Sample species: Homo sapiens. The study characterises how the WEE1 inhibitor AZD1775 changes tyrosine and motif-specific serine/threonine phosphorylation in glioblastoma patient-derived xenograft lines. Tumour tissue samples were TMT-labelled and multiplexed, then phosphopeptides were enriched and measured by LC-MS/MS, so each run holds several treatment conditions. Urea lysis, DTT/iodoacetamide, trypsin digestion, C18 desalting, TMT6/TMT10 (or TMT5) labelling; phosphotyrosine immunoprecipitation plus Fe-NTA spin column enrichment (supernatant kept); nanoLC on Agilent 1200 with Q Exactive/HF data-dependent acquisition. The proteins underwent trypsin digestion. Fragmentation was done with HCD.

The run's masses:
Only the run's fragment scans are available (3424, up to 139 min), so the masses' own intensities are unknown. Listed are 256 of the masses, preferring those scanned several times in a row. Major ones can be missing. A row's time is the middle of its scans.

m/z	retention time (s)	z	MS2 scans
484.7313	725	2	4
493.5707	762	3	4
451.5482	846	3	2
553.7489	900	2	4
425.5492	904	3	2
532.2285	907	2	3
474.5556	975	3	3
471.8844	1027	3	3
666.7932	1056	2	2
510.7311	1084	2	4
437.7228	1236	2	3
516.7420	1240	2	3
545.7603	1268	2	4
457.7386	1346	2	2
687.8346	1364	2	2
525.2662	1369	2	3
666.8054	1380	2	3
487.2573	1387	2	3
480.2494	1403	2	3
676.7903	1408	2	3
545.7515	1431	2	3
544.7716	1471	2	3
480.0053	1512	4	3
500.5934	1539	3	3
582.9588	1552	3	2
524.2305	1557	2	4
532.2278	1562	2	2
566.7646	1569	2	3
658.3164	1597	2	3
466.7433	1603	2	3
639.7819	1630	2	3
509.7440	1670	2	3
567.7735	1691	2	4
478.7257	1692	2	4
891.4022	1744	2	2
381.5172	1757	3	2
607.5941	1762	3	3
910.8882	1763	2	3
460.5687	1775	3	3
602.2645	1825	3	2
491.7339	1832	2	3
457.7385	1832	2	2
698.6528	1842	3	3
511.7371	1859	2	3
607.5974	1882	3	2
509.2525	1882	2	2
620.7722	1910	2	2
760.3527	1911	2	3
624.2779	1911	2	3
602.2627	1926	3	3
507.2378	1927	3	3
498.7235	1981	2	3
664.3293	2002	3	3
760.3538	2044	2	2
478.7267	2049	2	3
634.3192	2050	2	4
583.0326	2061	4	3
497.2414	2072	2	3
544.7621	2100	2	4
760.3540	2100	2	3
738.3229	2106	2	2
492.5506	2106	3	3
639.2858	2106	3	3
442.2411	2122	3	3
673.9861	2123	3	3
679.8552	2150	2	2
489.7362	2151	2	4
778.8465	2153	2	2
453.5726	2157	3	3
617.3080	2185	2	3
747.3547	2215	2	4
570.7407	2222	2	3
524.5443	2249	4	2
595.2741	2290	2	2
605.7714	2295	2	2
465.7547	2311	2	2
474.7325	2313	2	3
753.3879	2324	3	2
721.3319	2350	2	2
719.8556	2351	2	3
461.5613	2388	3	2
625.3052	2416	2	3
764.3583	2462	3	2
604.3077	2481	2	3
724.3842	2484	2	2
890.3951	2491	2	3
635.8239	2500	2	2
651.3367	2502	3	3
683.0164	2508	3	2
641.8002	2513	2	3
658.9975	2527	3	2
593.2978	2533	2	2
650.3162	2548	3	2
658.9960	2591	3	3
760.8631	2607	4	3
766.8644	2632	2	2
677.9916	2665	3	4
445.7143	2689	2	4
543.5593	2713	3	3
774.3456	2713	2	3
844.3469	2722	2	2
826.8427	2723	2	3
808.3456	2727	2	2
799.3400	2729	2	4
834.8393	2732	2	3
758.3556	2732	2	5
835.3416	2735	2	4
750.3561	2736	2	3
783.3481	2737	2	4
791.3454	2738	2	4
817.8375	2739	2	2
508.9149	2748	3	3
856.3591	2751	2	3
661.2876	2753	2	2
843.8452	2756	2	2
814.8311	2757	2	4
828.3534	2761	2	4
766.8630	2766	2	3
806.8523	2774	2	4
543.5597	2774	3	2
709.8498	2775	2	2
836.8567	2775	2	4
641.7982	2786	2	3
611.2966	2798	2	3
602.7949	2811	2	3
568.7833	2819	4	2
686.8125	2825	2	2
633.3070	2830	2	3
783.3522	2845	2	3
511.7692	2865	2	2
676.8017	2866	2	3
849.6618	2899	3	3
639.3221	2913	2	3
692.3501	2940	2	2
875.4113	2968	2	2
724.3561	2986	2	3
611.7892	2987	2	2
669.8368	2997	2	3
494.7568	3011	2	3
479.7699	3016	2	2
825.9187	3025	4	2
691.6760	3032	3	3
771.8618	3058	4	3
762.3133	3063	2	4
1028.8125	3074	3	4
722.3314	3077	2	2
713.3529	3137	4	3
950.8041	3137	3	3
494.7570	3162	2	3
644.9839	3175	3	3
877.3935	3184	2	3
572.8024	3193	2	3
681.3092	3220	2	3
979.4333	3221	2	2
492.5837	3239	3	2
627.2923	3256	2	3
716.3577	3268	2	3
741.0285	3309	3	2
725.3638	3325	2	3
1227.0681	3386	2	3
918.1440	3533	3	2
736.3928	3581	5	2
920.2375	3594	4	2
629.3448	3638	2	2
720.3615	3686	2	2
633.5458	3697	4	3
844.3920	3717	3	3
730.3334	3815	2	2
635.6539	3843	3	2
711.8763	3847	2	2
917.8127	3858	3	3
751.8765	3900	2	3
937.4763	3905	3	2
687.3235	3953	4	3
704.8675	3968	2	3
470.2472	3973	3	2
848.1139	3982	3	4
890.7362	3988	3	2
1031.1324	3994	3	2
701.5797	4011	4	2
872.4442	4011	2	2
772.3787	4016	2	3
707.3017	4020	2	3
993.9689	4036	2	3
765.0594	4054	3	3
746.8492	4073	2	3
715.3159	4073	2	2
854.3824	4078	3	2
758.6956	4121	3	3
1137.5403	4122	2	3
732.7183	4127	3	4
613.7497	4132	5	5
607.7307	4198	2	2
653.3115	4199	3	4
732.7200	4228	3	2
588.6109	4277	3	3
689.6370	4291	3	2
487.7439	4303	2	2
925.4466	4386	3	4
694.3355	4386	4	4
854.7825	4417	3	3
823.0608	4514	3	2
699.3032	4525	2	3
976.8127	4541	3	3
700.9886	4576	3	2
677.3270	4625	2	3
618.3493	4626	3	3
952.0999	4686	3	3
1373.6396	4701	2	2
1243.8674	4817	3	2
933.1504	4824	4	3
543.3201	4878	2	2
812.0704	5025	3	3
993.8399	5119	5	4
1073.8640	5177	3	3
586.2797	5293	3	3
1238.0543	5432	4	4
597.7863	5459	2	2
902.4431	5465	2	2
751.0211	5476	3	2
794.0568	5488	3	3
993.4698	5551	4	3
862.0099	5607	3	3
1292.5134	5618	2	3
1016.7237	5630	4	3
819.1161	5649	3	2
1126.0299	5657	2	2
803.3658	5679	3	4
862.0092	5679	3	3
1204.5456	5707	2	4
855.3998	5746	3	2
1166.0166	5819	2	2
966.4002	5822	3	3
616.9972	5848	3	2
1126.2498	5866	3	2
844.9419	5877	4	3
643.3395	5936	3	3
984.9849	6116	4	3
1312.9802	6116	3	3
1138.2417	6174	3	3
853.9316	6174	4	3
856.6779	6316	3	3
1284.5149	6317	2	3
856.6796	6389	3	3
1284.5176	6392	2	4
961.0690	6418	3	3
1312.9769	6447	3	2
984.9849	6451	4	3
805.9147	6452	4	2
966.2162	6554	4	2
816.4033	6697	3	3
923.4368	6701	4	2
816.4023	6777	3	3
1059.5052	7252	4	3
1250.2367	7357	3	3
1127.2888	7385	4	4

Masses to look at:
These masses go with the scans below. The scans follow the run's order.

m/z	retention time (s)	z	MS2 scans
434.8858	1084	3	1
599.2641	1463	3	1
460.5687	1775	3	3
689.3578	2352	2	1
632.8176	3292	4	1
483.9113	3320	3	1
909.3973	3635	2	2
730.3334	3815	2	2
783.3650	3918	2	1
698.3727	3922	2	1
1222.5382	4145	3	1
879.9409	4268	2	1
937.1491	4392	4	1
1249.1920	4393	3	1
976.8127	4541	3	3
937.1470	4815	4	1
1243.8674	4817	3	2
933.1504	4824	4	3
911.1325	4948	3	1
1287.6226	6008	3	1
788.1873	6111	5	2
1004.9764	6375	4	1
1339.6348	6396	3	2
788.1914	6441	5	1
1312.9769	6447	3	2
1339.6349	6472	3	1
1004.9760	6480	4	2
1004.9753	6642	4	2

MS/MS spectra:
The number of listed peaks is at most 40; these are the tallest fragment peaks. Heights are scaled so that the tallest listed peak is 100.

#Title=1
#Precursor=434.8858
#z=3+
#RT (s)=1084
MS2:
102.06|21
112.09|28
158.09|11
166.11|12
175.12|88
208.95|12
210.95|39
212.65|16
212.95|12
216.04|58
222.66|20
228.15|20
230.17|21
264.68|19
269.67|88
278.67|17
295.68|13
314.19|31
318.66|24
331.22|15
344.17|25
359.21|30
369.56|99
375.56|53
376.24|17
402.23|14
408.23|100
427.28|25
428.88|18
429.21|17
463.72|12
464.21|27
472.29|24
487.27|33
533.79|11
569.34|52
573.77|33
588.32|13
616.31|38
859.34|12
Assignments: [(175.12, "y1"), (216.04, "immonium Y(ph)"), (616.31, "b3"), (487.27, "b2"), (314.19, "y2-NH3"), (359.21, "b1"), (112.09, "immonium R-NH3"), (464.21, "y6-NH3++"), (427.28, "y3-NH3"), (344.17, "y4++"), (230.17, "whole tag"), (102.06, "immonium E"), (222.66, "y3++"), (428.88, "p-H2O+++"), (429.21, "p-NH3+++"), (331.22, "y2"), (402.23, "p-H3PO4+++"), (588.32, "a3"), (859.34, "b4"), (166.11, "y2++"), (463.72, "y6-H2O++"), (158.09, "y1-NH3")]
Top hit: [+229.1629]-EQEY[+79.9663]IRR (almost certain)

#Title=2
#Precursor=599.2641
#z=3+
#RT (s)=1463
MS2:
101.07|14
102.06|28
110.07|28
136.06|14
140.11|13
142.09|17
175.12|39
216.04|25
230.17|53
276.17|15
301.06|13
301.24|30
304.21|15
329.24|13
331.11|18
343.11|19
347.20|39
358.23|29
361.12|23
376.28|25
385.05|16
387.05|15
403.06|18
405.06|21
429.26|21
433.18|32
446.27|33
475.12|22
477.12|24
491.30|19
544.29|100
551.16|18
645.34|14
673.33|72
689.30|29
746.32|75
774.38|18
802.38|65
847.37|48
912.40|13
Assignments: [(544.29, "b3"), (746.32, "y6"), (673.33, "b4"), (802.38, "b5"), (230.17, "whole tag"), (847.37, "y7"), (347.20, "y3"), (175.12, "y1"), (446.27, "y4"), (689.30, "y5"), (358.23, "b1"), (102.06, "immonium E"), (216.04, "immonium Y(ph)"), (429.26, "b2"), (343.11, "int(Y[+79.9663]V)"), (774.38, "a5"), (276.17, "y2"), (101.07, "immonium Q"), (645.34, "a4"), (301.06, "int(GY[+79.9663])")]
Top hit: [+229.1629]-QADEEM[+15.9949]TGY[+79.9663]VATR (almost certain)

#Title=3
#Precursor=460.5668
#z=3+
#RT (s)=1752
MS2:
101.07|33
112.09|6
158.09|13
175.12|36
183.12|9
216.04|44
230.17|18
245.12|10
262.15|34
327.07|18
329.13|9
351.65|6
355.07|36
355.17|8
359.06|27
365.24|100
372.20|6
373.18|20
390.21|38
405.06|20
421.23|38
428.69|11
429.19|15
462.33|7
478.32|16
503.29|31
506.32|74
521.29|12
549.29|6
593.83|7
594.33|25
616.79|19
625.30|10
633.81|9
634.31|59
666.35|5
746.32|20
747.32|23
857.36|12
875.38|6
Assignments: [(506.32, "b2"), (216.04, "immonium Y(ph)"), (390.21, "y3"), (175.12, "y1"), (262.15, "y2"), (101.07, "immonium Q"), (503.29, "y4"), (373.18, "y3-NH3"), (746.32, "y5"), (230.17, "whole tag"), (478.32, "a2"), (158.09, "y1-NH3"), (857.36, "y6-NH3"), (428.69, "y6-H2O++"), (245.12, "y2-NH3"), (372.20, "y3-H2O"), (112.09, "immonium R-NH3")]
Top hit: [+229.1629]-IYQY[+79.9663]IQSR (almost certain)

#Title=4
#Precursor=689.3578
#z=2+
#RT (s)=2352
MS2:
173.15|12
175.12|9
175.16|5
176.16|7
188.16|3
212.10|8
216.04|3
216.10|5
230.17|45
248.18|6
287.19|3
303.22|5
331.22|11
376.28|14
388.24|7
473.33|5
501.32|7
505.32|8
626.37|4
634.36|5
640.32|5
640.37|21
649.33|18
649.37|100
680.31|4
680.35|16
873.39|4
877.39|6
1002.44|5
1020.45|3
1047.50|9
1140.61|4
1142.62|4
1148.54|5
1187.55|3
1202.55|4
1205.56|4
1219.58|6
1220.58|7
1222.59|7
Assignments: [(230.17, "whole tag"), (640.37, "p-H3PO4++"), (680.35, "p-H2O++"), (376.28, "y1"), (331.22, "b1"), (1047.50, "y6"), (505.32, "y2"), (388.24, "b2"), (501.32, "b3"), (877.39, "y4"), (473.33, "a3"), (634.36, "y3"), (303.22, "a1"), (1002.44, "b6"), (873.39, "b5"), (216.04, "immonium Y(ph)")]
Top hit: [+229.1629]-TGIY[+79.9663]EEK[+229.1629] (almost certain)

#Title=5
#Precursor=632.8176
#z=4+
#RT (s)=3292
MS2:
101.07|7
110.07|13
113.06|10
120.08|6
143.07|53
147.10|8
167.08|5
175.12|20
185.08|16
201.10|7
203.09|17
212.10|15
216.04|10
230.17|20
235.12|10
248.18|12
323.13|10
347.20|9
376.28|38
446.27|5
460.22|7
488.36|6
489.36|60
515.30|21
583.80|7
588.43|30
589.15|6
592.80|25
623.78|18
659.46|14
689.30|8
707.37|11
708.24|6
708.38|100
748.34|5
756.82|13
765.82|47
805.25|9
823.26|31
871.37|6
Assignments: [(708.38, "b4"), (489.36, "y2"), (765.82, "b10++"), (376.28, "y1"), (823.26, "int(PHTY[+79.9663]ED)"), (588.43, "y3"), (230.17, "whole tag"), (212.10, "int(PN)"), (659.46, "y4"), (756.82, "b10-H2O++"), (110.07, "immonium H"), (216.04, "immonium Y(ph)"), (235.12, "int(PH)"), (101.07, "immonium Q"), (589.15, "int(TY[+79.9663]ED)"), (871.37, "b12++"), (708.24, "int(PHTY[+79.9663]E)")]
Top hit: [+229.1629]-TYVDPHTY[+79.9663]EDPNQAVLK[+229.1629] (highly likely)

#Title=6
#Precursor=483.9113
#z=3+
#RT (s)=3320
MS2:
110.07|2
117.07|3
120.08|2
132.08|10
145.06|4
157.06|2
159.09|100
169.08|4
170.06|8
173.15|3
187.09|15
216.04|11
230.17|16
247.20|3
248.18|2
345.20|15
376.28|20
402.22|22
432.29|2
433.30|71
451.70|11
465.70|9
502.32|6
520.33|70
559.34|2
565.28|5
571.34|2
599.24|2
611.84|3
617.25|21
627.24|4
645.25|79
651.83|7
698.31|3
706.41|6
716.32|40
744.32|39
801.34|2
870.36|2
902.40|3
Assignments: [(159.09, "immonium W"), (645.25, "b3"), (433.30, "y2"), (520.33, "y3"), (716.32, "a4"), (744.32, "b4"), (402.22, "b2"), (617.25, "a3"), (376.28, "y1"), (230.17, "whole tag"), (345.20, "b1"), (216.04, "immonium Y(ph)"), (706.41, "y4"), (502.32, "y3-H2O"), (627.24, "b3-H2O"), (145.06, "int(SG)"), (117.07, "int(SG-CO)")]
Top hit: [+229.1629]-DGY[+79.9663]VWSGK[+229.1629] (almost certain)

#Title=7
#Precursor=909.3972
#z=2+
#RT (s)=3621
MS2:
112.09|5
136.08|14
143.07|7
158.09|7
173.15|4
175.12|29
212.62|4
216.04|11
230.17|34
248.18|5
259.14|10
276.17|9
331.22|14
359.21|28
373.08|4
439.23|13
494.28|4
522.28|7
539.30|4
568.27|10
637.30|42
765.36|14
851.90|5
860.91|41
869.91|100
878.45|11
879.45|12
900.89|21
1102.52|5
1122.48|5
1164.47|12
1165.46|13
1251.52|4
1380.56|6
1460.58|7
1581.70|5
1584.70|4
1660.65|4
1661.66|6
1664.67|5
Assignments: [(637.30, "b3"), (230.17, "whole tag"), (175.12, "y1"), (359.21, "b1"), (136.08, "immonium Y"), (331.22, "a1"), (765.36, "b4"), (1165.46, "y8-NH3 isotope"), (439.23, "y3"), (1164.47, "y8-NH3"), (879.45, "b5 isotope"), (878.45, "b5"), (216.04, "immonium Y(ph)"), (568.27, "y4"), (259.14, "y2-NH3"), (276.17, "y2"), (522.28, "b2"), (158.09, "y1-NH3"), (112.09, "immonium R-NH3"), (373.08, "int(Y[+79.9663]E)"), (494.28, "a2")]
Top hit: [+229.1629]-EYDQLY[+79.9663]EEYTR (almost certain)

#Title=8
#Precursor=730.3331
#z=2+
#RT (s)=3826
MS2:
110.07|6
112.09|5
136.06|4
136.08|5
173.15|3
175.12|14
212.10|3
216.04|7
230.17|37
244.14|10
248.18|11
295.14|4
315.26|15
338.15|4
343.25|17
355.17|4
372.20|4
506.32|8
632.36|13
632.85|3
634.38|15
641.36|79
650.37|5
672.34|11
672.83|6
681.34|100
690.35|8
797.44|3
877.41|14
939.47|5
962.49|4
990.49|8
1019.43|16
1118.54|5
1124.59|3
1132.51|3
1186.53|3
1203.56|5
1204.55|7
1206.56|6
Assignments: [(681.34, "p-H3PO4++"), (230.17, "whole tag"), (343.25, "b1"), (1019.43, "y7-H3PO4"), (634.38, "b3"), (315.26, "a1"), (877.41, "b4"), (175.12, "y1"), (244.14, "y2-H3PO4"), (506.32, "b2"), (990.49, "b5"), (216.04, "immonium Y(ph)"), (112.09, "immonium R-NH3"), (136.08, "immonium Y"), (1118.54, "b6"), (372.20, "y3-H3PO4"), (962.49, "a5")]
Top hit: [+229.1629]-IYQY[+79.9663]IQS[+79.9663]R (almost certain)

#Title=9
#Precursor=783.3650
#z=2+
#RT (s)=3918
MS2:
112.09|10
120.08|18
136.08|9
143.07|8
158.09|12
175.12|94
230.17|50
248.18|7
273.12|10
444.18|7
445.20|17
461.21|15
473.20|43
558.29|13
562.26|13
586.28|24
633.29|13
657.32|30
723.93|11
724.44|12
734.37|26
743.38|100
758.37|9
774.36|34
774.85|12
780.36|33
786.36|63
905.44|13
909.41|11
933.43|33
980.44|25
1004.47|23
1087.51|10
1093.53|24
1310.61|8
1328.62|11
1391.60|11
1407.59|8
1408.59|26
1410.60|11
Assignments: [(175.12, "y1"), (786.36, "b4"), (230.17, "whole tag"), (473.20, "b1"), (774.36, "p-H2O++"), (780.36, "y7"), (933.43, "b5"), (657.32, "b3"), (734.37, "p-H3PO4++"), (980.44, "y9"), (586.28, "b2"), (1093.53, "y10"), (1004.47, "b6"), (120.08, "immonium F"), (445.20, "a1"), (461.21, "y4"), (633.29, "y6"), (558.29, "a2"), (562.26, "y5"), (905.44, "a5"), (158.09, "y1-NH3"), (774.85, "p-NH3++"), (909.41, "y8"), (1391.60, "b10"), (1087.51, "b7-H2O"), (112.09, "immonium R-NH3"), (273.12, "y2-NH3"), (758.37, "a4"), (136.08, "immonium Y"), (444.18, "y4-NH3")]
Top hit: [+229.1629]-Y[+79.9663]LAEFATGNDR (almost certain)

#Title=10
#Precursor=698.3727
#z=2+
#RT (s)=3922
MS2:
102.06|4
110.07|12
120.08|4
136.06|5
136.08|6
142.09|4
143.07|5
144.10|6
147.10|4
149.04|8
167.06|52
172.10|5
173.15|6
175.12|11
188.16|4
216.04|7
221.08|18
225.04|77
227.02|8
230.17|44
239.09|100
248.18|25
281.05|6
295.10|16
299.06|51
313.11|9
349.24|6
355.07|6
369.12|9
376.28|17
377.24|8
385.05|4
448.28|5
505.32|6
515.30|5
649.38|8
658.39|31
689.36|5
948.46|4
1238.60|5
Assignments: [(230.17, "whole tag"), (376.28, "y1"), (649.38, "p-H3PO4++"), (377.24, "b1"), (216.04, "immonium Y(ph)"), (349.24, "a1"), (505.32, "y2"), (136.08, "immonium Y"), (448.28, "b2"), (689.36, "p-H2O++"), (102.06, "immonium E"), (120.08, "immonium F"), (948.46, "y5")]
Top hit: [+229.1629]-FASY[+79.9663]IEK[+229.1629] (highly likely)

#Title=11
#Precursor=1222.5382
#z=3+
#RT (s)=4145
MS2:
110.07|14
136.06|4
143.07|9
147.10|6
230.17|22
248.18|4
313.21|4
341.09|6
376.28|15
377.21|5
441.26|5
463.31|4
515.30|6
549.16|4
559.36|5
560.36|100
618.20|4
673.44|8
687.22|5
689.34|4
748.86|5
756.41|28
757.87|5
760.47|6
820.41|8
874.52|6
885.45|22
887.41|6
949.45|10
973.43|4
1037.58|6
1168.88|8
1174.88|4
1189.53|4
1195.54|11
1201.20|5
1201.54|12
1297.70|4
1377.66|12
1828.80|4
Assignments: [(560.36, "y3"), (756.41, "b5-CH4SO"), (885.45, "b6-CH4SO"), (230.17, "whole tag"), (376.28, "y1"), (110.07, "immonium H"), (1201.54, "p-CH4SO+++ isotope"), (1377.66, "y9"), (949.45, "b6"), (820.41, "b5"), (673.44, "y4"), (874.52, "y6"), (1037.58, "y7"), (887.41, "y13++"), (341.09, "int(PY[+79.9663])"), (760.47, "y5"), (377.21, "b1"), (757.87, "y10++"), (441.26, "b2-CH4SO"), (748.86, "y10-H2O++"), (1201.20, "p-CH4SO+++"), (1828.80, "b14-CH4SO"), (463.31, "y2"), (689.34, "y9++"), (618.20, "int(PY[+79.9663]YN)"), (973.43, "y15++")]
Top hit: [+229.1629]-M[+15.9949]QSLDEPWTEEEGDGSDHPY[+79.9663]YNSIPSK[+229.1629] (highly likely)

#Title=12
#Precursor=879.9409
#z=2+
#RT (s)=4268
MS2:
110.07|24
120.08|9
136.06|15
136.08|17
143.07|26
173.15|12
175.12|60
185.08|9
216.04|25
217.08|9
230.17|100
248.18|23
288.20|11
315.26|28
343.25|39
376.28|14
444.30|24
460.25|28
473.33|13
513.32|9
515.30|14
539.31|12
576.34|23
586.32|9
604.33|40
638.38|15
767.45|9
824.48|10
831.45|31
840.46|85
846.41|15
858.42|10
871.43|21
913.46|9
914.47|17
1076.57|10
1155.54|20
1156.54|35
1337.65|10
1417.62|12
Assignments: [(230.17, "whole tag"), (175.12, "y1"), (604.33, "b3"), (343.25, "b1"), (315.26, "a1"), (216.04, "immonium Y(ph)"), (444.30, "b2"), (576.34, "a3"), (871.43, "p-NH3++"), (1155.54, "y9"), (136.08, "immonium Y"), (846.41, "y6"), (288.20, "y2"), (913.46, "b6"), (586.32, "b3-H2O")]
Top hit: [+229.1629]-LTC[+57.0215]PPDY[+79.9663]TLTLR (almost certain)

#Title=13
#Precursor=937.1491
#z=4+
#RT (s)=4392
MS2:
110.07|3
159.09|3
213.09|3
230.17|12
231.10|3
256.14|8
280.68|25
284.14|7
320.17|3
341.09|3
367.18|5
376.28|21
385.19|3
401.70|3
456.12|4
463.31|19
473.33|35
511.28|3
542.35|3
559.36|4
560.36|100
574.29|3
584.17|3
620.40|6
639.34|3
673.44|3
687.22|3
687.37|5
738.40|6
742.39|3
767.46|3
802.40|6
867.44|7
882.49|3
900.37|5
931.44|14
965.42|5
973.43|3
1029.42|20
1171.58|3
Assignments: [(560.36, "y3"), (280.68, "y3++"), (376.28, "y1"), (1029.42, "b6"), (463.31, "y2"), (931.44, "b6-H3PO4"), (230.17, "whole tag"), (256.14, "int(PW-CO)"), (284.14, "int(PW)"), (802.40, "b5-H3PO4"), (900.37, "b5"), (687.37, "b4-H3PO4"), (965.42, "b6-CH4SO"), (367.18, "int(PWT-H2O)"), (574.29, "b3-H3PO4"), (231.10, "int(TE)"), (341.09, "int(PY[+79.9663])"), (110.07, "immonium H"), (213.09, "int(TE-H2O)"), (385.19, "int(PWT)"), (542.35, "y3-H2O"), (973.43, "y15++"), (673.44, "y4"), (159.09, "immonium W")]
Top hit: [+229.1629]-M[+15.9949]QS[+79.9663]LDEPWTEEEGDGSDHPY[+79.9663]YNSIPSK[+229.1629] (about even); or [+229.1629]-M[+15.9949]QS[+79.9663]LDEPWTEEEGDGSDHPYY[+79.9663]NSIPSK[+229.1629] (about even)
Same sequence; the site is what is uncertain.

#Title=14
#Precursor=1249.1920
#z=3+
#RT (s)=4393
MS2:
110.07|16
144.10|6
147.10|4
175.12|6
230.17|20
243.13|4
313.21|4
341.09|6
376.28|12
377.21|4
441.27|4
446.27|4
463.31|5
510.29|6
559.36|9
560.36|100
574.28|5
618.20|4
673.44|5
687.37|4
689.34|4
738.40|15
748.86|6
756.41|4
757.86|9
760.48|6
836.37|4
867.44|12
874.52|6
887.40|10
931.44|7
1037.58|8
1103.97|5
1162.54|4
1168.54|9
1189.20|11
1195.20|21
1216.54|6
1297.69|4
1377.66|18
Against scan 11, the neutral mass is about 79.96 Da heavier. Recurring here: scan 11's y4, y5, y6, y7, y9, y9++, y10++ and y13++.
Assignments: [(560.36, "y3"), (230.17, "whole tag"), (1377.66, "y9"), (110.07, "immonium H"), (376.28, "y1"), (887.40, "y13++"), (757.86, "y10++"), (1037.58, "y7"), (931.44, "b6-H3PO4"), (341.09, "int(PY[+79.9663])"), (748.86, "y10-H2O++"), (510.29, "y7-H2O++"), (760.48, "y5"), (1216.54, "p-H3PO4+++"), (874.52, "y6"), (673.44, "y4"), (463.31, "y2"), (574.28, "b3-H3PO4"), (441.27, "b2-CH4SO"), (836.37, "b5-CH4SO"), (377.21, "b1"), (689.34, "y9++"), (618.20, "int(PY[+79.9663]YN)"), (687.37, "b4-H3PO4")]
Top hit: [+229.1629]-M[+15.9949]QS[+79.9663]LDEPWTEEEGDGSDHPY[+79.9663]YNSIPSK[+229.1629] (highly likely)

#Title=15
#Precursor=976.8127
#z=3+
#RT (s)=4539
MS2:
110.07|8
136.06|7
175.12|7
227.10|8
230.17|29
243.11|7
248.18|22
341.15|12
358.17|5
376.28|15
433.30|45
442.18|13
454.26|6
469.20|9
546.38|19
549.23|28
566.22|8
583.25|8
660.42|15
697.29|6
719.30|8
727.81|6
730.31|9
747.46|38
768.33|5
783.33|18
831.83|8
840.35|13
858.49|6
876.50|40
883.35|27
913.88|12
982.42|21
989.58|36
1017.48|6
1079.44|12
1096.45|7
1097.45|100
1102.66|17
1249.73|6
Assignments: [(1097.45, "b7"), (433.30, "y2"), (876.50, "y6"), (747.46, "y5"), (989.58, "y7"), (230.17, "whole tag"), (549.23, "b7++"), (883.35, "b5"), (982.42, "b6"), (546.38, "y3"), (783.33, "b11++"), (1102.66, "y8"), (660.42, "y4"), (376.28, "y1"), (840.35, "b12++"), (442.18, "b5++"), (1079.44, "b7-H2O"), (913.88, "b13++"), (341.15, "int(PEN)"), (730.31, "int(PENQNF)"), (469.20, "int(PENQ)"), (583.25, "int(PENQN)"), (831.83, "b12-NH3++"), (227.10, "int(PE)"), (110.07, "immonium H"), (719.30, "b10++"), (243.11, "int(NQ)"), (858.49, "y6-H2O"), (1249.73, "y9"), (697.29, "b3"), (454.26, "b2"), (768.33, "b4")]
Top hit: [+229.1629]-SHY[+79.9663]ADVDPENQNFLLESNLGK[+229.1629] (almost certain)

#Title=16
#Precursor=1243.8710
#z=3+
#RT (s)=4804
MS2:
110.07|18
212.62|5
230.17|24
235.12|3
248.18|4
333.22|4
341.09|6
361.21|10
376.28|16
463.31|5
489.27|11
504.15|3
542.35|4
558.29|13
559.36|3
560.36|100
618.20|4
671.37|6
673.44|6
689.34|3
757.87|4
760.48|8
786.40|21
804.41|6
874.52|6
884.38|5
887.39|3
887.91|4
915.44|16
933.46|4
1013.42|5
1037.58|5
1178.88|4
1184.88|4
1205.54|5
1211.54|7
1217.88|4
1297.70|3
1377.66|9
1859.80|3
Against scan 14, the neutral mass is about 15.96 Da lighter. Shared peaks include that scan's y3, y4, y5, y6, y7, y9, y9++ and y10++.
Assignments: [(560.36, "y3"), (230.17, "whole tag"), (786.40, "b5-H3PO4"), (110.07, "immonium H"), (915.44, "b6-H3PO4"), (376.28, "y1"), (558.29, "b3-H3PO4"), (489.27, "b2"), (361.21, "b1"), (1377.66, "y9"), (760.48, "y5"), (671.37, "b4-H3PO4"), (341.09, "int(PY[+79.9663])"), (874.52, "y6"), (673.44, "y4"), (884.38, "b5"), (1013.42, "b6"), (463.31, "y2"), (1037.58, "y7"), (333.22, "a1"), (757.87, "y10++"), (542.35, "y3-H2O"), (618.20, "int(PY[+79.9663]YN)"), (235.12, "int(HP)"), (504.15, "int(PY[+79.9663]Y)"), (689.34, "y9++")]
Top hit: [+229.1629]-MQS[+79.9663]LDEPWTEEEGDGSDHPY[+79.9663]YNSIPSK[+229.1629] (highly likely)

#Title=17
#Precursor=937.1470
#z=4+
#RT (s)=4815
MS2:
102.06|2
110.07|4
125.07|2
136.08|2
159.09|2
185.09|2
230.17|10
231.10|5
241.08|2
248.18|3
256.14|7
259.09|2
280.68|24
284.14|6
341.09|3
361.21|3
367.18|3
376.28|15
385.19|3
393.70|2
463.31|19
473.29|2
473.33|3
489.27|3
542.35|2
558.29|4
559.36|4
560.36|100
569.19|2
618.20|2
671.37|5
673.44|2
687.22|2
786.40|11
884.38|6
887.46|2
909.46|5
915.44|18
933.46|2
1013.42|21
Assignments: [(560.36, "y3"), (280.68, "y3++"), (1013.42, "b6"), (463.31, "y2"), (915.44, "b6-H3PO4"), (376.28, "y1"), (786.40, "b5-H3PO4"), (230.17, "whole tag"), (884.38, "b5"), (671.37, "b4-H3PO4"), (231.10, "int(TE)"), (558.29, "b3-H3PO4"), (110.07, "immonium H"), (489.27, "b2"), (361.21, "b1"), (341.09, "int(PY[+79.9663])"), (159.09, "immonium W"), (542.35, "y3-H2O"), (241.08, "int(EE-H2O)"), (102.06, "immonium E"), (136.08, "immonium Y"), (185.09, "int(PS)"), (618.20, "int(PY[+79.9663]YN)"), (259.09, "int(EE)"), (673.44, "y4")]
Top hit: [+229.1629]-MQS[+79.9663]LDEPW[+15.9949]TEEEGDGSDHPY[+79.9663]YNSIPSK[+229.1629] (about even); or [+229.1629]-MQS[+79.9663]LDEPWTEEEGDGSDH[+15.9949]PY[+79.9663]YNSIPSK[+229.1629] (less likely); or [+229.1629]-MQS[+79.9663]LDEPWTEEEGDGSDHP[+15.9949]Y[+79.9663]YNSIPSK[+229.1629] (less likely); or [+229.1629]-MQS[+79.9663]LDEP[+15.9949]WTEEEGDGSDHPY[+79.9663]YNSIPSK[+229.1629] (less likely)
Same sequence; the site is what is uncertain.

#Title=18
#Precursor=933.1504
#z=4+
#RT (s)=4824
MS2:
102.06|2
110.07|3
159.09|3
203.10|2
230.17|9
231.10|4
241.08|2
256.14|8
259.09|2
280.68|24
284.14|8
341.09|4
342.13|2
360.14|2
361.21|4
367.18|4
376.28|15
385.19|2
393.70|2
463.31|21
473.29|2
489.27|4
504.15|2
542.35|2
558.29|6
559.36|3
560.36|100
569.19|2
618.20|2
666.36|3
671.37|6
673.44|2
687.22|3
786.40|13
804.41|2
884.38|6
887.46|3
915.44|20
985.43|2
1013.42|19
Assignments: [(560.36, "y3"), (280.68, "y3++"), (463.31, "y2"), (915.44, "b6-H3PO4"), (1013.42, "b6"), (376.28, "y1"), (786.40, "b5-H3PO4"), (230.17, "whole tag"), (256.14, "int(PW-CO)"), (284.14, "int(PW)"), (671.37, "b4-H3PO4"), (884.38, "b5"), (558.29, "b3-H3PO4"), (367.18, "int(PWT-H2O)"), (361.21, "b1"), (489.27, "b2"), (341.09, "int(PY[+79.9663])"), (231.10, "int(TE)"), (110.07, "immonium H"), (159.09, "immonium W"), (241.08, "int(EE-H2O)"), (618.20, "int(PY[+79.9663]YN)"), (259.09, "int(EE)"), (385.19, "int(PWT)"), (542.35, "y3-H2O"), (203.10, "int(TE-CO)"), (673.44, "y4"), (504.15, "int(PY[+79.9663]Y)"), (360.14, "int(TEE)"), (342.13, "int(DEP)"), (985.43, "a6"), (102.06, "immonium E")]
Top hit: [+229.1629]-MQS[+79.9663]LDEPWTEEEGDGSDHPY[+79.9663]YNSIPSK[+229.1629] (about even); or [+229.1629]-MQS[+79.9663]LDEPWTEEEGDGSDHPYY[+79.9663]NSIPSK[+229.1629] (about even)
Same sequence; the site is what is uncertain.

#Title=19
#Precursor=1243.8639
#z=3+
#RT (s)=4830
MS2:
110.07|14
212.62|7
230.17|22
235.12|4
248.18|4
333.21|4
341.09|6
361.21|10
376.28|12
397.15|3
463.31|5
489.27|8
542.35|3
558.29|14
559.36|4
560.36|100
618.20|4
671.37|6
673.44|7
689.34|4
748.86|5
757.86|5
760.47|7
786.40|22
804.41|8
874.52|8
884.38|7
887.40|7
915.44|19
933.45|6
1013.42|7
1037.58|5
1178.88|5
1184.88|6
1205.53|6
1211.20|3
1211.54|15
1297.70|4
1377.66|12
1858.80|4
Same precursor as scan 16 and at about the same time. Shared peaks include that scan's y3, y4, y5, y6, y7, y9, y9++ and y10++.
Assignments: [(560.36, "y3"), (230.17, "whole tag"), (786.40, "b5-H3PO4"), (915.44, "b6-H3PO4"), (110.07, "immonium H"), (558.29, "b3-H3PO4"), (1377.66, "y9"), (376.28, "y1"), (361.21, "b1"), (489.27, "b2"), (874.52, "y6"), (673.44, "y4"), (760.47, "y5"), (1013.42, "b6"), (887.40, "y13++"), (884.38, "b5"), (671.37, "b4-H3PO4"), (341.09, "int(PY[+79.9663])"), (748.86, "y10-H2O++"), (463.31, "y2"), (1037.58, "y7"), (757.86, "y10++"), (235.12, "int(HP)"), (1858.80, "b14-H3PO4"), (333.21, "a1"), (689.34, "y9++"), (618.20, "int(PY[+79.9663]YN)"), (1211.20, "p-H3PO4+++"), (397.15, "int(GSDH)"), (542.35, "y3-H2O")]
Top hit: [+229.1629]-MQS[+79.9663]LDEPWTEEEGDGSDHPY[+79.9663]YNSIPSK[+229.1629] (highly likely)

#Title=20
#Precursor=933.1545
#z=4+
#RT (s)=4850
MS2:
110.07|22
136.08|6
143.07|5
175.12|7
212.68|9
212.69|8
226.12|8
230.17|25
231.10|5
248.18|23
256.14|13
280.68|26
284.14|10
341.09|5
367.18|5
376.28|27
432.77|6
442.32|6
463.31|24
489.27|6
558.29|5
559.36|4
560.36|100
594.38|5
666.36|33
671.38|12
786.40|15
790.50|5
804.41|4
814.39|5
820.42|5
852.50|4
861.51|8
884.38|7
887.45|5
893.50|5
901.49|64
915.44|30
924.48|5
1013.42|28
Assignments: [(560.36, "y3"), (915.44, "b6-H3PO4"), (1013.42, "b6"), (376.28, "y1"), (280.68, "y3++"), (230.17, "whole tag"), (463.31, "y2"), (110.07, "immonium H"), (786.40, "b5-H3PO4"), (256.14, "int(PW-CO)"), (671.38, "b4-H3PO4"), (284.14, "int(PW)"), (884.38, "b5"), (136.08, "immonium Y"), (489.27, "b2"), (558.29, "b3-H3PO4"), (231.10, "int(TE)")]
Top hit: [+229.1629]-MQS[+79.9663]LDEPWTEEEGDGSDHPYY[+79.9663]NSIPSK[+229.1629] (about even); or [+229.1629]-MQS[+79.9663]LDEPWTEEEGDGSDHPY[+79.9663]YNSIPSK[+229.1629] (about even)
Same sequence; the site is what is uncertain.

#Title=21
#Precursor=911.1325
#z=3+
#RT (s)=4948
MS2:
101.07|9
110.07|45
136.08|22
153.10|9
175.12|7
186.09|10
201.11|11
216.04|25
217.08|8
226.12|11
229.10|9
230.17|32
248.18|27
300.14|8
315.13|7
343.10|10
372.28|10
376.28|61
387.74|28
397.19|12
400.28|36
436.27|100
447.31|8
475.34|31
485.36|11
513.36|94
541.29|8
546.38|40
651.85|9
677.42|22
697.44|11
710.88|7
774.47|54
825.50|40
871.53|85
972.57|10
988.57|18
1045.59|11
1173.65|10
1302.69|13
Assignments: [(436.27, "y6++"), (513.36, "b3"), (871.53, "y6"), (376.28, "y1"), (774.47, "y5"), (825.50, "b6"), (546.38, "y3"), (400.28, "b2"), (230.17, "whole tag"), (475.34, "y2"), (387.74, "y5++"), (216.04, "immonium Y(ph)"), (136.08, "immonium Y"), (677.42, "y4"), (988.57, "b7"), (1302.69, "b10"), (397.19, "int(PPMA)"), (697.44, "b5"), (201.11, "int(PM-CO)"), (1045.59, "b8"), (485.36, "a3"), (186.09, "int(GQ)"), (972.57, "y7"), (343.10, "int(VY[+79.9663])"), (372.28, "a2"), (1173.65, "b9"), (101.07, "immonium Q"), (229.10, "int(PM)"), (217.08, "int(DT)"), (300.14, "int(PMA)"), (315.13, "int(GQE)")]
Top hit: [+229.1629]-GLLPSQYGQEVY[+79.9663]DTPPMAVK[+229.1629] (highly likely)

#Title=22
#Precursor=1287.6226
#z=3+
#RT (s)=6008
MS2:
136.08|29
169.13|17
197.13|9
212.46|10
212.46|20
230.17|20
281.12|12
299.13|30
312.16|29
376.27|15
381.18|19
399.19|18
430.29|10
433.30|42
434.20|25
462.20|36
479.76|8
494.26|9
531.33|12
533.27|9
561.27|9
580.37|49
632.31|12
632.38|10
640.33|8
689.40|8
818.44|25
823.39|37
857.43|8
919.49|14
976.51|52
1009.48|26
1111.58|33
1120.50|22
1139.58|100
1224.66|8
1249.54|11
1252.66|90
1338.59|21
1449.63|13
Assignments: [(1139.58, "b9"), (1252.66, "b10"), (976.51, "b8"), (580.37, "y3"), (433.30, "y2"), (823.39, "y4"), (462.20, "int(PSNY)"), (1111.58, "a9"), (299.13, "int(PSN)"), (312.16, "int(PVD)"), (136.08, "immonium Y"), (1009.48, "y5"), (818.44, "b6"), (1120.50, "y6-H2O"), (1338.59, "y8"), (230.17, "whole tag"), (399.19, "int(PVDS)"), (169.13, "int(PV-CO)"), (376.27, "y1"), (919.49, "b7"), (1449.63, "y9-NH3"), (632.31, "int(PSNYVA)"), (281.12, "int(PSN-H2O)"), (531.33, "b3"), (1249.54, "y7-H2O"), (632.38, "b4"), (430.29, "b2"), (197.13, "int(PV)"), (561.27, "int(PSNYV)"), (1224.66, "a10"), (640.33, "int(PVDSIQ)"), (689.40, "b5")]
Top hit: [+229.1629]-SLTTGETGYIPSNYVAPVDSIQAEEWY[+79.9663]FGK[+229.1629] (almost certain)

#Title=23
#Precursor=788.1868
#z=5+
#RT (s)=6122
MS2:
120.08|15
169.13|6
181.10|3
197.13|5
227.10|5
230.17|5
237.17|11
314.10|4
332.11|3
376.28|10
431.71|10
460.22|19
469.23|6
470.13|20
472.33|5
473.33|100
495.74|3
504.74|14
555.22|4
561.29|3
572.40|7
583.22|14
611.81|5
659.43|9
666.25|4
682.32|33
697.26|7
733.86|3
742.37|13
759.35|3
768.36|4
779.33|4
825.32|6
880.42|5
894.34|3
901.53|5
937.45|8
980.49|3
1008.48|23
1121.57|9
Assignments: [(473.33, "y2"), (682.32, "b4"), (1008.48, "b8"), (470.13, "int(PEY[+79.9663])"), (120.08, "immonium F"), (583.22, "int(PEY[+79.9663]I)"), (742.37, "y10++"), (237.17, "y2++"), (376.28, "y1"), (659.43, "y4"), (1121.57, "b9"), (937.45, "b7"), (572.40, "y3"), (697.26, "int(PEY[+79.9663]IN)"), (169.13, "int(PV-CO)"), (825.32, "int(PEY[+79.9663]INQ)"), (197.13, "int(PV)"), (880.42, "b6"), (227.10, "int(PE)"), (901.53, "y6"), (230.17, "whole tag"), (666.25, "int(PVPEY[+79.9663])"), (314.10, "int(EDS-H2O)"), (779.33, "int(PVPEY[+79.9663]I)"), (733.86, "y10-NH3++"), (980.49, "a8"), (332.11, "int(EDS)")]
Top hit: [+229.1629]-YSSDPTGALTEDSIDDTFLPVPEY[+79.9663]INQSVPK[+229.1629] (highly likely)

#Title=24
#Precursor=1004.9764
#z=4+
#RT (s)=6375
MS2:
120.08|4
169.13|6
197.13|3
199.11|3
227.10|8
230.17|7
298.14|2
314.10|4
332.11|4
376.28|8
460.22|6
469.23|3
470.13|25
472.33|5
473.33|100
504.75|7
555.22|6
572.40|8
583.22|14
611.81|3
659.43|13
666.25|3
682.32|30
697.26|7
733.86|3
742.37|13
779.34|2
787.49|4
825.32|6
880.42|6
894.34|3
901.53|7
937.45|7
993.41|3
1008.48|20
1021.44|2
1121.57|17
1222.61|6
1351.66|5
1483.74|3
Relative to scan 23, this peptide measures about 79.98 Da heavier. Recurring here: scan 23's b8, b9, y1, y2, y3, y4, y6 and y10++.
Assignments: [(473.33, "y2"), (682.32, "b4"), (470.13, "int(PEY[+79.9663])"), (1008.48, "b8"), (1121.57, "b9"), (583.22, "int(PEY[+79.9663]I)"), (742.37, "y10++"), (659.43, "y4"), (376.28, "y1"), (572.40, "y3"), (227.10, "int(PE)"), (697.26, "int(PEY[+79.9663]IN)"), (901.53, "y6"), (937.45, "b7"), (230.17, "whole tag"), (880.42, "b6"), (825.32, "int(PEY[+79.9663]INQ)"), (169.13, "int(PV-CO)"), (1222.61, "b10"), (1351.66, "b11"), (787.49, "y5"), (120.08, "immonium F"), (332.11, "int(DDT)"), (314.10, "int(DDT-H2O)"), (197.13, "int(PV)"), (199.11, "int(PT)"), (1483.74, "y10"), (666.25, "int(PVPEY[+79.9663])"), (733.86, "y10-NH3++"), (779.34, "int(PVPEY[+79.9663]I)")]
Top hit: [+229.1629]-YSSDPTGALTEDS[+79.9663]IDDTFLPVPEY[+79.9663]INQSVPK[+229.1629] (about even); or [+229.1629]-YSSDPTGALTEDSIDDT[+79.9663]FLPVPEY[+79.9663]INQSVPK[+229.1629] (less likely)
Same sequence; the site is what is uncertain.

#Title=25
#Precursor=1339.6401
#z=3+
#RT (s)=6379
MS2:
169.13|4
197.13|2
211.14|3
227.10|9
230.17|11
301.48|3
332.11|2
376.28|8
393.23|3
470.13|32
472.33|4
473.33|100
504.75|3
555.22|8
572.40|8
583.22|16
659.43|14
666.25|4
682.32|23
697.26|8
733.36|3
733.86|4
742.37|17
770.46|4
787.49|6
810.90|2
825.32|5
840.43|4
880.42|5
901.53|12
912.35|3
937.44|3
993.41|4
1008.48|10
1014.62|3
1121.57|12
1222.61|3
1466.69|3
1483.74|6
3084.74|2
Compared with scan 23, this peptide measures about 80.00 Da heavier. The peaks in common include scan 23's b8, b9, y1, y2, y3, y4, y6 and y10++.
Assignments: [(473.33, "y2"), (470.13, "int(PEY[+79.9663])"), (682.32, "b4"), (742.37, "y10++"), (583.22, "int(PEY[+79.9663]I)"), (659.43, "y4"), (901.53, "y6"), (1121.57, "b9"), (230.17, "whole tag"), (1008.48, "b8"), (227.10, "int(PE)"), (697.26, "int(PEY[+79.9663]IN)"), (572.40, "y3"), (376.28, "y1"), (1483.74, "y10"), (787.49, "y5"), (825.32, "int(PEY[+79.9663]INQ)"), (880.42, "b6"), (169.13, "int(PV-CO)"), (770.46, "y5-NH3"), (840.43, "y12++"), (666.25, "int(PVPEY[+79.9663])"), (733.86, "y10-NH3++"), (1466.69, "b12"), (1014.62, "y7"), (937.44, "b7"), (393.23, "b1"), (211.14, "int(LP)"), (1222.61, "b10"), (733.36, "y10-H2O++"), (332.11, "int(DDT)"), (197.13, "int(PV)")]
Top hit: [+229.1629]-YSSDPTGALTEDS[+79.9663]IDDTFLPVPEY[+79.9663]INQSVPK[+229.1629] (about even); or [+229.1629]-YSSDPTGALTEDSIDDT[+79.9663]FLPVPEY[+79.9663]INQSVPK[+229.1629] (less likely)
Same sequence; the site is what is uncertain.

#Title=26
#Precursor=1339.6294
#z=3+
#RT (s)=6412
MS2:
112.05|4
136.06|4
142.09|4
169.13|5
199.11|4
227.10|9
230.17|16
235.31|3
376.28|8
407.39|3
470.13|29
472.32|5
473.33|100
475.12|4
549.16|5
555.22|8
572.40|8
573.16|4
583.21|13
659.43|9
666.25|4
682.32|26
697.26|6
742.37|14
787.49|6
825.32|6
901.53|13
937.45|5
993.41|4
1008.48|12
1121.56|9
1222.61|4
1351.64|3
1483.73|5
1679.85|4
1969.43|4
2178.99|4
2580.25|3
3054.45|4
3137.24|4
Against scan 23, the neutral mass is about 79.97 Da heavier. Recurring here: scan 23's b8, b9, y1, y2, y3, y4, y6 and y10++.
Assignments: [(473.33, "y2"), (470.13, "int(PEY[+79.9663])"), (682.32, "b4"), (230.17, "whole tag"), (742.37, "y10++"), (901.53, "y6"), (583.21, "int(PEY[+79.9663]I)"), (1008.48, "b8"), (227.10, "int(PE)"), (1121.56, "b9"), (659.43, "y4"), (376.28, "y1"), (572.40, "y3"), (825.32, "int(PEY[+79.9663]INQ)"), (787.49, "y5"), (697.26, "int(PEY[+79.9663]IN)"), (937.45, "b7"), (1483.73, "y10"), (1222.61, "b10"), (199.11, "int(PT)"), (1679.85, "y12"), (666.25, "int(PVPEY[+79.9663])")]
Top hit: [+229.1629]-YSSDPTGALTEDS[+79.9663]IDDTFLPVPEY[+79.9663]INQSVPK[+229.1629] (about even); or [+229.1629]-YSSDPTGALTEDSIDDT[+79.9663]FLPVPEY[+79.9663]INQSVPK[+229.1629] (less likely)
Same sequence; the site is what is uncertain.

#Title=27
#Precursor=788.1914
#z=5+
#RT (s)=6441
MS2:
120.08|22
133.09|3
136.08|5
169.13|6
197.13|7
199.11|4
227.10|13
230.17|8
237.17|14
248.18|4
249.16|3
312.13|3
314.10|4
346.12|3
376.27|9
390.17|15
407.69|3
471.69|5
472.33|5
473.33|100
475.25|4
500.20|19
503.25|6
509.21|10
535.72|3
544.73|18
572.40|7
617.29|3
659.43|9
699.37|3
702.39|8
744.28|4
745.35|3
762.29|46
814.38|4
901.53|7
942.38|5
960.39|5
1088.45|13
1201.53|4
The same precursor as scan 23, but 5 min later. A modification may sit on another residue here, which would move the fragments between the two sites. Shared peaks include scan 23's y1, y2, y2++, y3, y4 and y6.
Assignments: [(473.33, "y2"), (762.29, "b4"), (120.08, "immonium F"), (390.17, "int(PEY)"), (237.17, "y2++"), (1088.45, "b8"), (227.10, "int(PE)"), (659.43, "y4"), (376.27, "y1"), (702.39, "y10++"), (230.17, "whole tag"), (197.13, "int(PV)"), (901.53, "y6"), (572.40, "y3"), (169.13, "int(PV-CO)"), (503.25, "int(PEYI)"), (960.39, "b6"), (136.08, "immonium Y"), (942.38, "b6-H2O"), (744.28, "b4-H2O"), (199.11, "int(PT)"), (1201.53, "b9"), (699.37, "int(PVPEYI)"), (346.12, "int(TED)"), (617.29, "int(PEYIN)"), (745.35, "int(PEYINQ)")]
Top hit: [+229.1629]-Y[+79.9663]SSDPTGALTEDSIDDTFLPVPEYINQSVPK[+229.1629] (highly likely)

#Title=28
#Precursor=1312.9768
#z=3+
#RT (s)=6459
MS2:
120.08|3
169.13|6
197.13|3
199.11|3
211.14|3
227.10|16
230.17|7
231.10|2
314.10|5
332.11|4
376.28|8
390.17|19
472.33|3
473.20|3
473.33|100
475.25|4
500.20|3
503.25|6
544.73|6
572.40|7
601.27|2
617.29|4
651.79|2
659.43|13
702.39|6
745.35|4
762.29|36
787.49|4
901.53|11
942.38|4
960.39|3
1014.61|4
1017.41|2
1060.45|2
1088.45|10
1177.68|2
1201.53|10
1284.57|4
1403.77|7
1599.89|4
Same neutral mass as scan 23, at another charge, but 6 min later. A modification may sit on another residue here, which would move the fragments between the two sites. Recurring here: scan 23's y1, y2, y3, y4 and y6.
Assignments: [(473.33, "y2"), (762.29, "b4"), (390.17, "int(PEY)"), (227.10, "int(PE)"), (659.43, "y4"), (901.53, "y6"), (1201.53, "b9"), (1088.45, "b8"), (376.28, "y1"), (572.40, "y3"), (230.17, "whole tag"), (1403.77, "y10"), (503.25, "int(PEYI)"), (702.39, "y10++"), (169.13, "int(PV-CO)"), (314.10, "int(EDS-H2O)"), (1284.57, "b10-H2O"), (332.11, "int(EDS)"), (745.35, "int(PEYINQ)"), (1014.61, "y7"), (1599.89, "y12"), (787.49, "y5"), (942.38, "b6-H2O"), (617.29, "int(PEYIN)"), (197.13, "int(PV)"), (120.08, "immonium F"), (960.39, "b6"), (199.11, "int(PT)"), (211.14, "int(LP)"), (473.20, "b1"), (1017.41, "b7"), (1177.68, "y8"), (231.10, "int(TE)"), (1060.45, "a8")]
Top hit: [+229.1629]-Y[+79.9663]SSDPTGALTEDSIDDTFLPVPEYINQSVPK[+229.1629] (almost certain)

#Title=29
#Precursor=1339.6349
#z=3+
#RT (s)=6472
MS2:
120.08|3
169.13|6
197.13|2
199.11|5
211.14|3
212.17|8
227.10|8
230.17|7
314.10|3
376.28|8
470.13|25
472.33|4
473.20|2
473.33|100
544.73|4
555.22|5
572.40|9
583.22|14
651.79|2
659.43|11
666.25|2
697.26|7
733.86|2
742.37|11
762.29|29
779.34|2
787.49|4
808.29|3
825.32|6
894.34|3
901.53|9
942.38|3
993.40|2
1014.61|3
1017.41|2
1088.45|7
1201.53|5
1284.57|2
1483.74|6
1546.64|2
Against scan 27, the neutral mass is about 79.96 Da heavier. The peaks in common include scan 27's b4, b8, b9, y1, y2, y3, y4 and y6. Moved by the same mass, divided by the ion's charge: that scan's y10++ to 742.37.
Assignments: [(473.33, "y2"), (762.29, "b4"), (470.13, "int(PEY[+79.9663])"), (583.22, "int(PEY[+79.9663]I)"), (659.43, "y4"), (742.37, "y10++"), (901.53, "y6"), (572.40, "y3"), (376.28, "y1"), (227.10, "int(PE)"), (230.17, "whole tag"), (1088.45, "b8"), (697.26, "int(PEY[+79.9663]IN)"), (825.32, "int(PEY[+79.9663]INQ)"), (169.13, "int(PV-CO)"), (1483.74, "y10"), (1201.53, "b9"), (199.11, "int(PT)"), (787.49, "y5"), (1014.61, "y7"), (120.08, "immonium F"), (211.14, "int(LP)"), (942.38, "b6-H2O"), (1017.41, "b7"), (733.86, "y10-NH3++"), (1284.57, "b10-H2O"), (473.20, "b1"), (666.25, "int(PVPEY[+79.9663])"), (197.13, "int(PV)"), (1546.64, "b12"), (779.34, "int(PVPEY[+79.9663]I)")]
Top hit: [+229.1629]-Y[+79.9663]SSDPTGALTEDSIDDTFLPVPEY[+79.9663]INQSVPK[+229.1629] (highly likely)

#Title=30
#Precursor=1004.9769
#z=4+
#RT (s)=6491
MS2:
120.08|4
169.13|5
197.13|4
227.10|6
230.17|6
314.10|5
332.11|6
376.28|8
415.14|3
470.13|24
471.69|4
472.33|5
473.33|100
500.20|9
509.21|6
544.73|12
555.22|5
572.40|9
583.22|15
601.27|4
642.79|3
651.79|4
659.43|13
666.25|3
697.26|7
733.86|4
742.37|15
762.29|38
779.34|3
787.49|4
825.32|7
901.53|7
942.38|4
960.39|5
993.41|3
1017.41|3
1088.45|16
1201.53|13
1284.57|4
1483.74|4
Same neutral mass as scan 29, at another charge and at about the same time. Shared peaks include scan 29's y1, y2, y3, y4, y5, y6, y10 and y10++.
Assignments: [(473.33, "y2"), (762.29, "b4"), (470.13, "int(PEY[+79.9663])"), (1088.45, "b8"), (742.37, "y10++"), (583.22, "int(PEY[+79.9663]I)"), (1201.53, "b9"), (659.43, "y4"), (572.40, "y3"), (376.28, "y1"), (697.26, "int(PEY[+79.9663]IN)"), (901.53, "y6"), (825.32, "int(PEY[+79.9663]INQ)"), (227.10, "int(PE)"), (230.17, "whole tag"), (332.11, "int(EDS)"), (314.10, "int(EDS-H2O)"), (169.13, "int(PV-CO)"), (960.39, "b6"), (1483.74, "y10"), (1284.57, "b10-H2O"), (942.38, "b6-H2O"), (120.08, "immonium F"), (733.86, "y10-NH3++"), (787.49, "y5"), (197.13, "int(PV)"), (1017.41, "b7"), (666.25, "int(PVPEY[+79.9663])"), (779.34, "int(PVPEY[+79.9663]I)")]
Top hit: [+229.1629]-Y[+79.9663]SSDPTGALTEDSIDDTFLPVPEY[+79.9663]INQSVPK[+229.1629] (highly likely)

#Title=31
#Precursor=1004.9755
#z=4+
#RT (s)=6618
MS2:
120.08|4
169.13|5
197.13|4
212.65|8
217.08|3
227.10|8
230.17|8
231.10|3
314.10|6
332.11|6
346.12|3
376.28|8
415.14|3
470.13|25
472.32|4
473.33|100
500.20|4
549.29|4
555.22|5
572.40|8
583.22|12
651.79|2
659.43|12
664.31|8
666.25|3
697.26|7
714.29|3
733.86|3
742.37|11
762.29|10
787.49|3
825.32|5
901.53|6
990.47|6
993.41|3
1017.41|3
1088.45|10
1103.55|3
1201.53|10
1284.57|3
Assignments: [(473.33, "y2"), (470.13, "int(PEY[+79.9663])"), (583.22, "int(PEY[+79.9663]I)"), (659.43, "y4"), (742.37, "y10++"), (1088.45, "b8"), (1201.53, "b9"), (762.29, "b4"), (230.17, "whole tag"), (376.28, "y1"), (572.40, "y3"), (227.10, "int(PE)"), (664.31, "b4-H3PO4"), (697.26, "int(PEY[+79.9663]IN)"), (990.47, "b8-H3PO4"), (901.53, "y6"), (314.10, "int(EDS-H2O)"), (332.11, "int(EDS)"), (169.13, "int(PV-CO)"), (825.32, "int(PEY[+79.9663]INQ)"), (197.13, "int(PV)"), (120.08, "immonium F"), (549.29, "b3-H3PO4"), (1017.41, "b7"), (733.86, "y10-NH3++"), (787.49, "y5"), (666.25, "int(PVPEY[+79.9663])"), (1284.57, "b10-H2O"), (1103.55, "b9-H3PO4"), (346.12, "int(TED)"), (217.08, "int(DT)"), (231.10, "int(TE)")]
Top hit: [+229.1629]-YSS[+79.9663]DPTGALTEDSIDDTFLPVPEY[+79.9663]INQSVPK[+229.1629] (about even); or [+229.1629]-YS[+79.9663]SDPTGALTEDSIDDTFLPVPEY[+79.9663]INQSVPK[+229.1629] (about even)
Same sequence; the site is what is uncertain.

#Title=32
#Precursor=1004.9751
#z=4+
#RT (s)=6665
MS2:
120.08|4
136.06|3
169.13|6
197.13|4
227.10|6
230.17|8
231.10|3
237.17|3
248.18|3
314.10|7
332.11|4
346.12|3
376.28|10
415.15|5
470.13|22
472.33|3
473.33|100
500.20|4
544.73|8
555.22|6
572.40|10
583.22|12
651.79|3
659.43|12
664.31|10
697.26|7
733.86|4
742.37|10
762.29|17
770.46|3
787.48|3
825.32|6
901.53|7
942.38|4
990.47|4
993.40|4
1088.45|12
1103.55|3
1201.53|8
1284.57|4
Assignments: [(473.33, "y2"), (470.13, "int(PEY[+79.9663])"), (762.29, "b4"), (659.43, "y4"), (583.22, "int(PEY[+79.9663]I)"), (1088.45, "b8"), (376.28, "y1"), (664.31, "b4-H3PO4"), (572.40, "y3"), (742.37, "y10++"), (230.17, "whole tag"), (1201.53, "b9"), (314.10, "int(EDS-H2O)"), (697.26, "int(PEY[+79.9663]IN)"), (901.53, "y6"), (227.10, "int(PE)"), (169.13, "int(PV-CO)"), (825.32, "int(PEY[+79.9663]INQ)"), (197.13, "int(PV)"), (733.86, "y10-NH3++"), (990.47, "b8-H3PO4"), (942.38, "b6-H2O"), (332.11, "int(EDS)"), (1284.57, "b10-H2O"), (120.08, "immonium F"), (237.17, "y2++"), (231.10, "int(TE)"), (787.48, "y5"), (770.46, "y5-NH3"), (346.12, "int(TED)"), (1103.55, "b9-H3PO4")]
Top hit: [+229.1629]-YS[+79.9663]SDPTGALTEDSIDDTFLPVPEY[+79.9663]INQSVPK[+229.1629] (about even); or [+229.1629]-YSS[+79.9663]DPTGALTEDSIDDTFLPVPEY[+79.9663]INQSVPK[+229.1629] (about even)
Same sequence; the site is what is uncertain.

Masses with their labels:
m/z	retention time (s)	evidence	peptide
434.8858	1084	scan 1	[+229.1629]-EQEY[+79.9663]IRR
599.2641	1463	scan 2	[+229.1629]-QADEEM[+15.9949]TGY[+79.9663]VATR
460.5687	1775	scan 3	[+229.1629]-IYQY[+79.9663]IQSR
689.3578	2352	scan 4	[+229.1629]-TGIY[+79.9663]EEK[+229.1629]
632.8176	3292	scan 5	[+229.1629]-TYVDPHTY[+79.9663]EDPNQAVLK[+229.1629]
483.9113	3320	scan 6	[+229.1629]-DGY[+79.9663]VWSGK[+229.1629]
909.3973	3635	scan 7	[+229.1629]-EYDQLY[+79.9663]EEYTR
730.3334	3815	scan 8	[+229.1629]-IYQY[+79.9663]IQS[+79.9663]R
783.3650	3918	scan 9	[+229.1629]-Y[+79.9663]LAEFATGNDR
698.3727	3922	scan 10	[+229.1629]-FASY[+79.9663]IEK[+229.1629]
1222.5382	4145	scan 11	[+229.1629]-M[+15.9949]QSLDEPWTEEEGDGSDHPY[+79.9663]YNSIPSK[+229.1629]
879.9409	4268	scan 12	[+229.1629]-LTC[+57.0215]PPDY[+79.9663]TLTLR
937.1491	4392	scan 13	[+229.1629]-M[+15.9949]QS[+79.9663]LDEPWTEEEGDGSDHPY[+79.9663]YNSIPSK[+229.1629] (site uncertain)
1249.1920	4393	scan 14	[+229.1629]-M[+15.9949]QS[+79.9663]LDEPWTEEEGDGSDHPY[+79.9663]YNSIPSK[+229.1629]
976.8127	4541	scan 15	[+229.1629]-SHY[+79.9663]ADVDPENQNFLLESNLGK[+229.1629]
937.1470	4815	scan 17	[+229.1629]-MQS[+79.9663]LDEPW[+15.9949]TEEEGDGSDHPY[+79.9663]YNSIPSK[+229.1629] (site uncertain)
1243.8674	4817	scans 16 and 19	[+229.1629]-MQS[+79.9663]LDEPWTEEEGDGSDHPY[+79.9663]YNSIPSK[+229.1629]
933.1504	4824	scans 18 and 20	[+229.1629]-MQS[+79.9663]LDEPWTEEEGDGSDHPYY[+79.9663]NSIPSK[+229.1629] (site uncertain)
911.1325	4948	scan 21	[+229.1629]-GLLPSQYGQEVY[+79.9663]DTPPMAVK[+229.1629]
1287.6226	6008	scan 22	[+229.1629]-SLTTGETGYIPSNYVAPVDSIQAEEWY[+79.9663]FGK[+229.1629]
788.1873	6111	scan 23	[+229.1629]-YSSDPTGALTEDSIDDTFLPVPEY[+79.9663]INQSVPK[+229.1629]
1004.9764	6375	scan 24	[+229.1629]-YSSDPTGALTEDS[+79.9663]IDDTFLPVPEY[+79.9663]INQSVPK[+229.1629] (site uncertain)
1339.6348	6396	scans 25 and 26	[+229.1629]-YSSDPTGALTEDS[+79.9663]IDDTFLPVPEY[+79.9663]INQSVPK[+229.1629] (site uncertain)
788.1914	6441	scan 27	[+229.1629]-Y[+79.9663]SSDPTGALTEDSIDDTFLPVPEYINQSVPK[+229.1629]
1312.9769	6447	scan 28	[+229.1629]-Y[+79.9663]SSDPTGALTEDSIDDTFLPVPEYINQSVPK[+229.1629]
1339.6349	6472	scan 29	[+229.1629]-Y[+79.9663]SSDPTGALTEDSIDDTFLPVPEY[+79.9663]INQSVPK[+229.1629]
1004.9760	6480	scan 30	[+229.1629]-Y[+79.9663]SSDPTGALTEDSIDDTFLPVPEY[+79.9663]INQSVPK[+229.1629]
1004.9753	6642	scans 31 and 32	[+229.1629]-YSS[+79.9663]DPTGALTEDSIDDTFLPVPEY[+79.9663]INQSVPK[+229.1629] (site uncertain)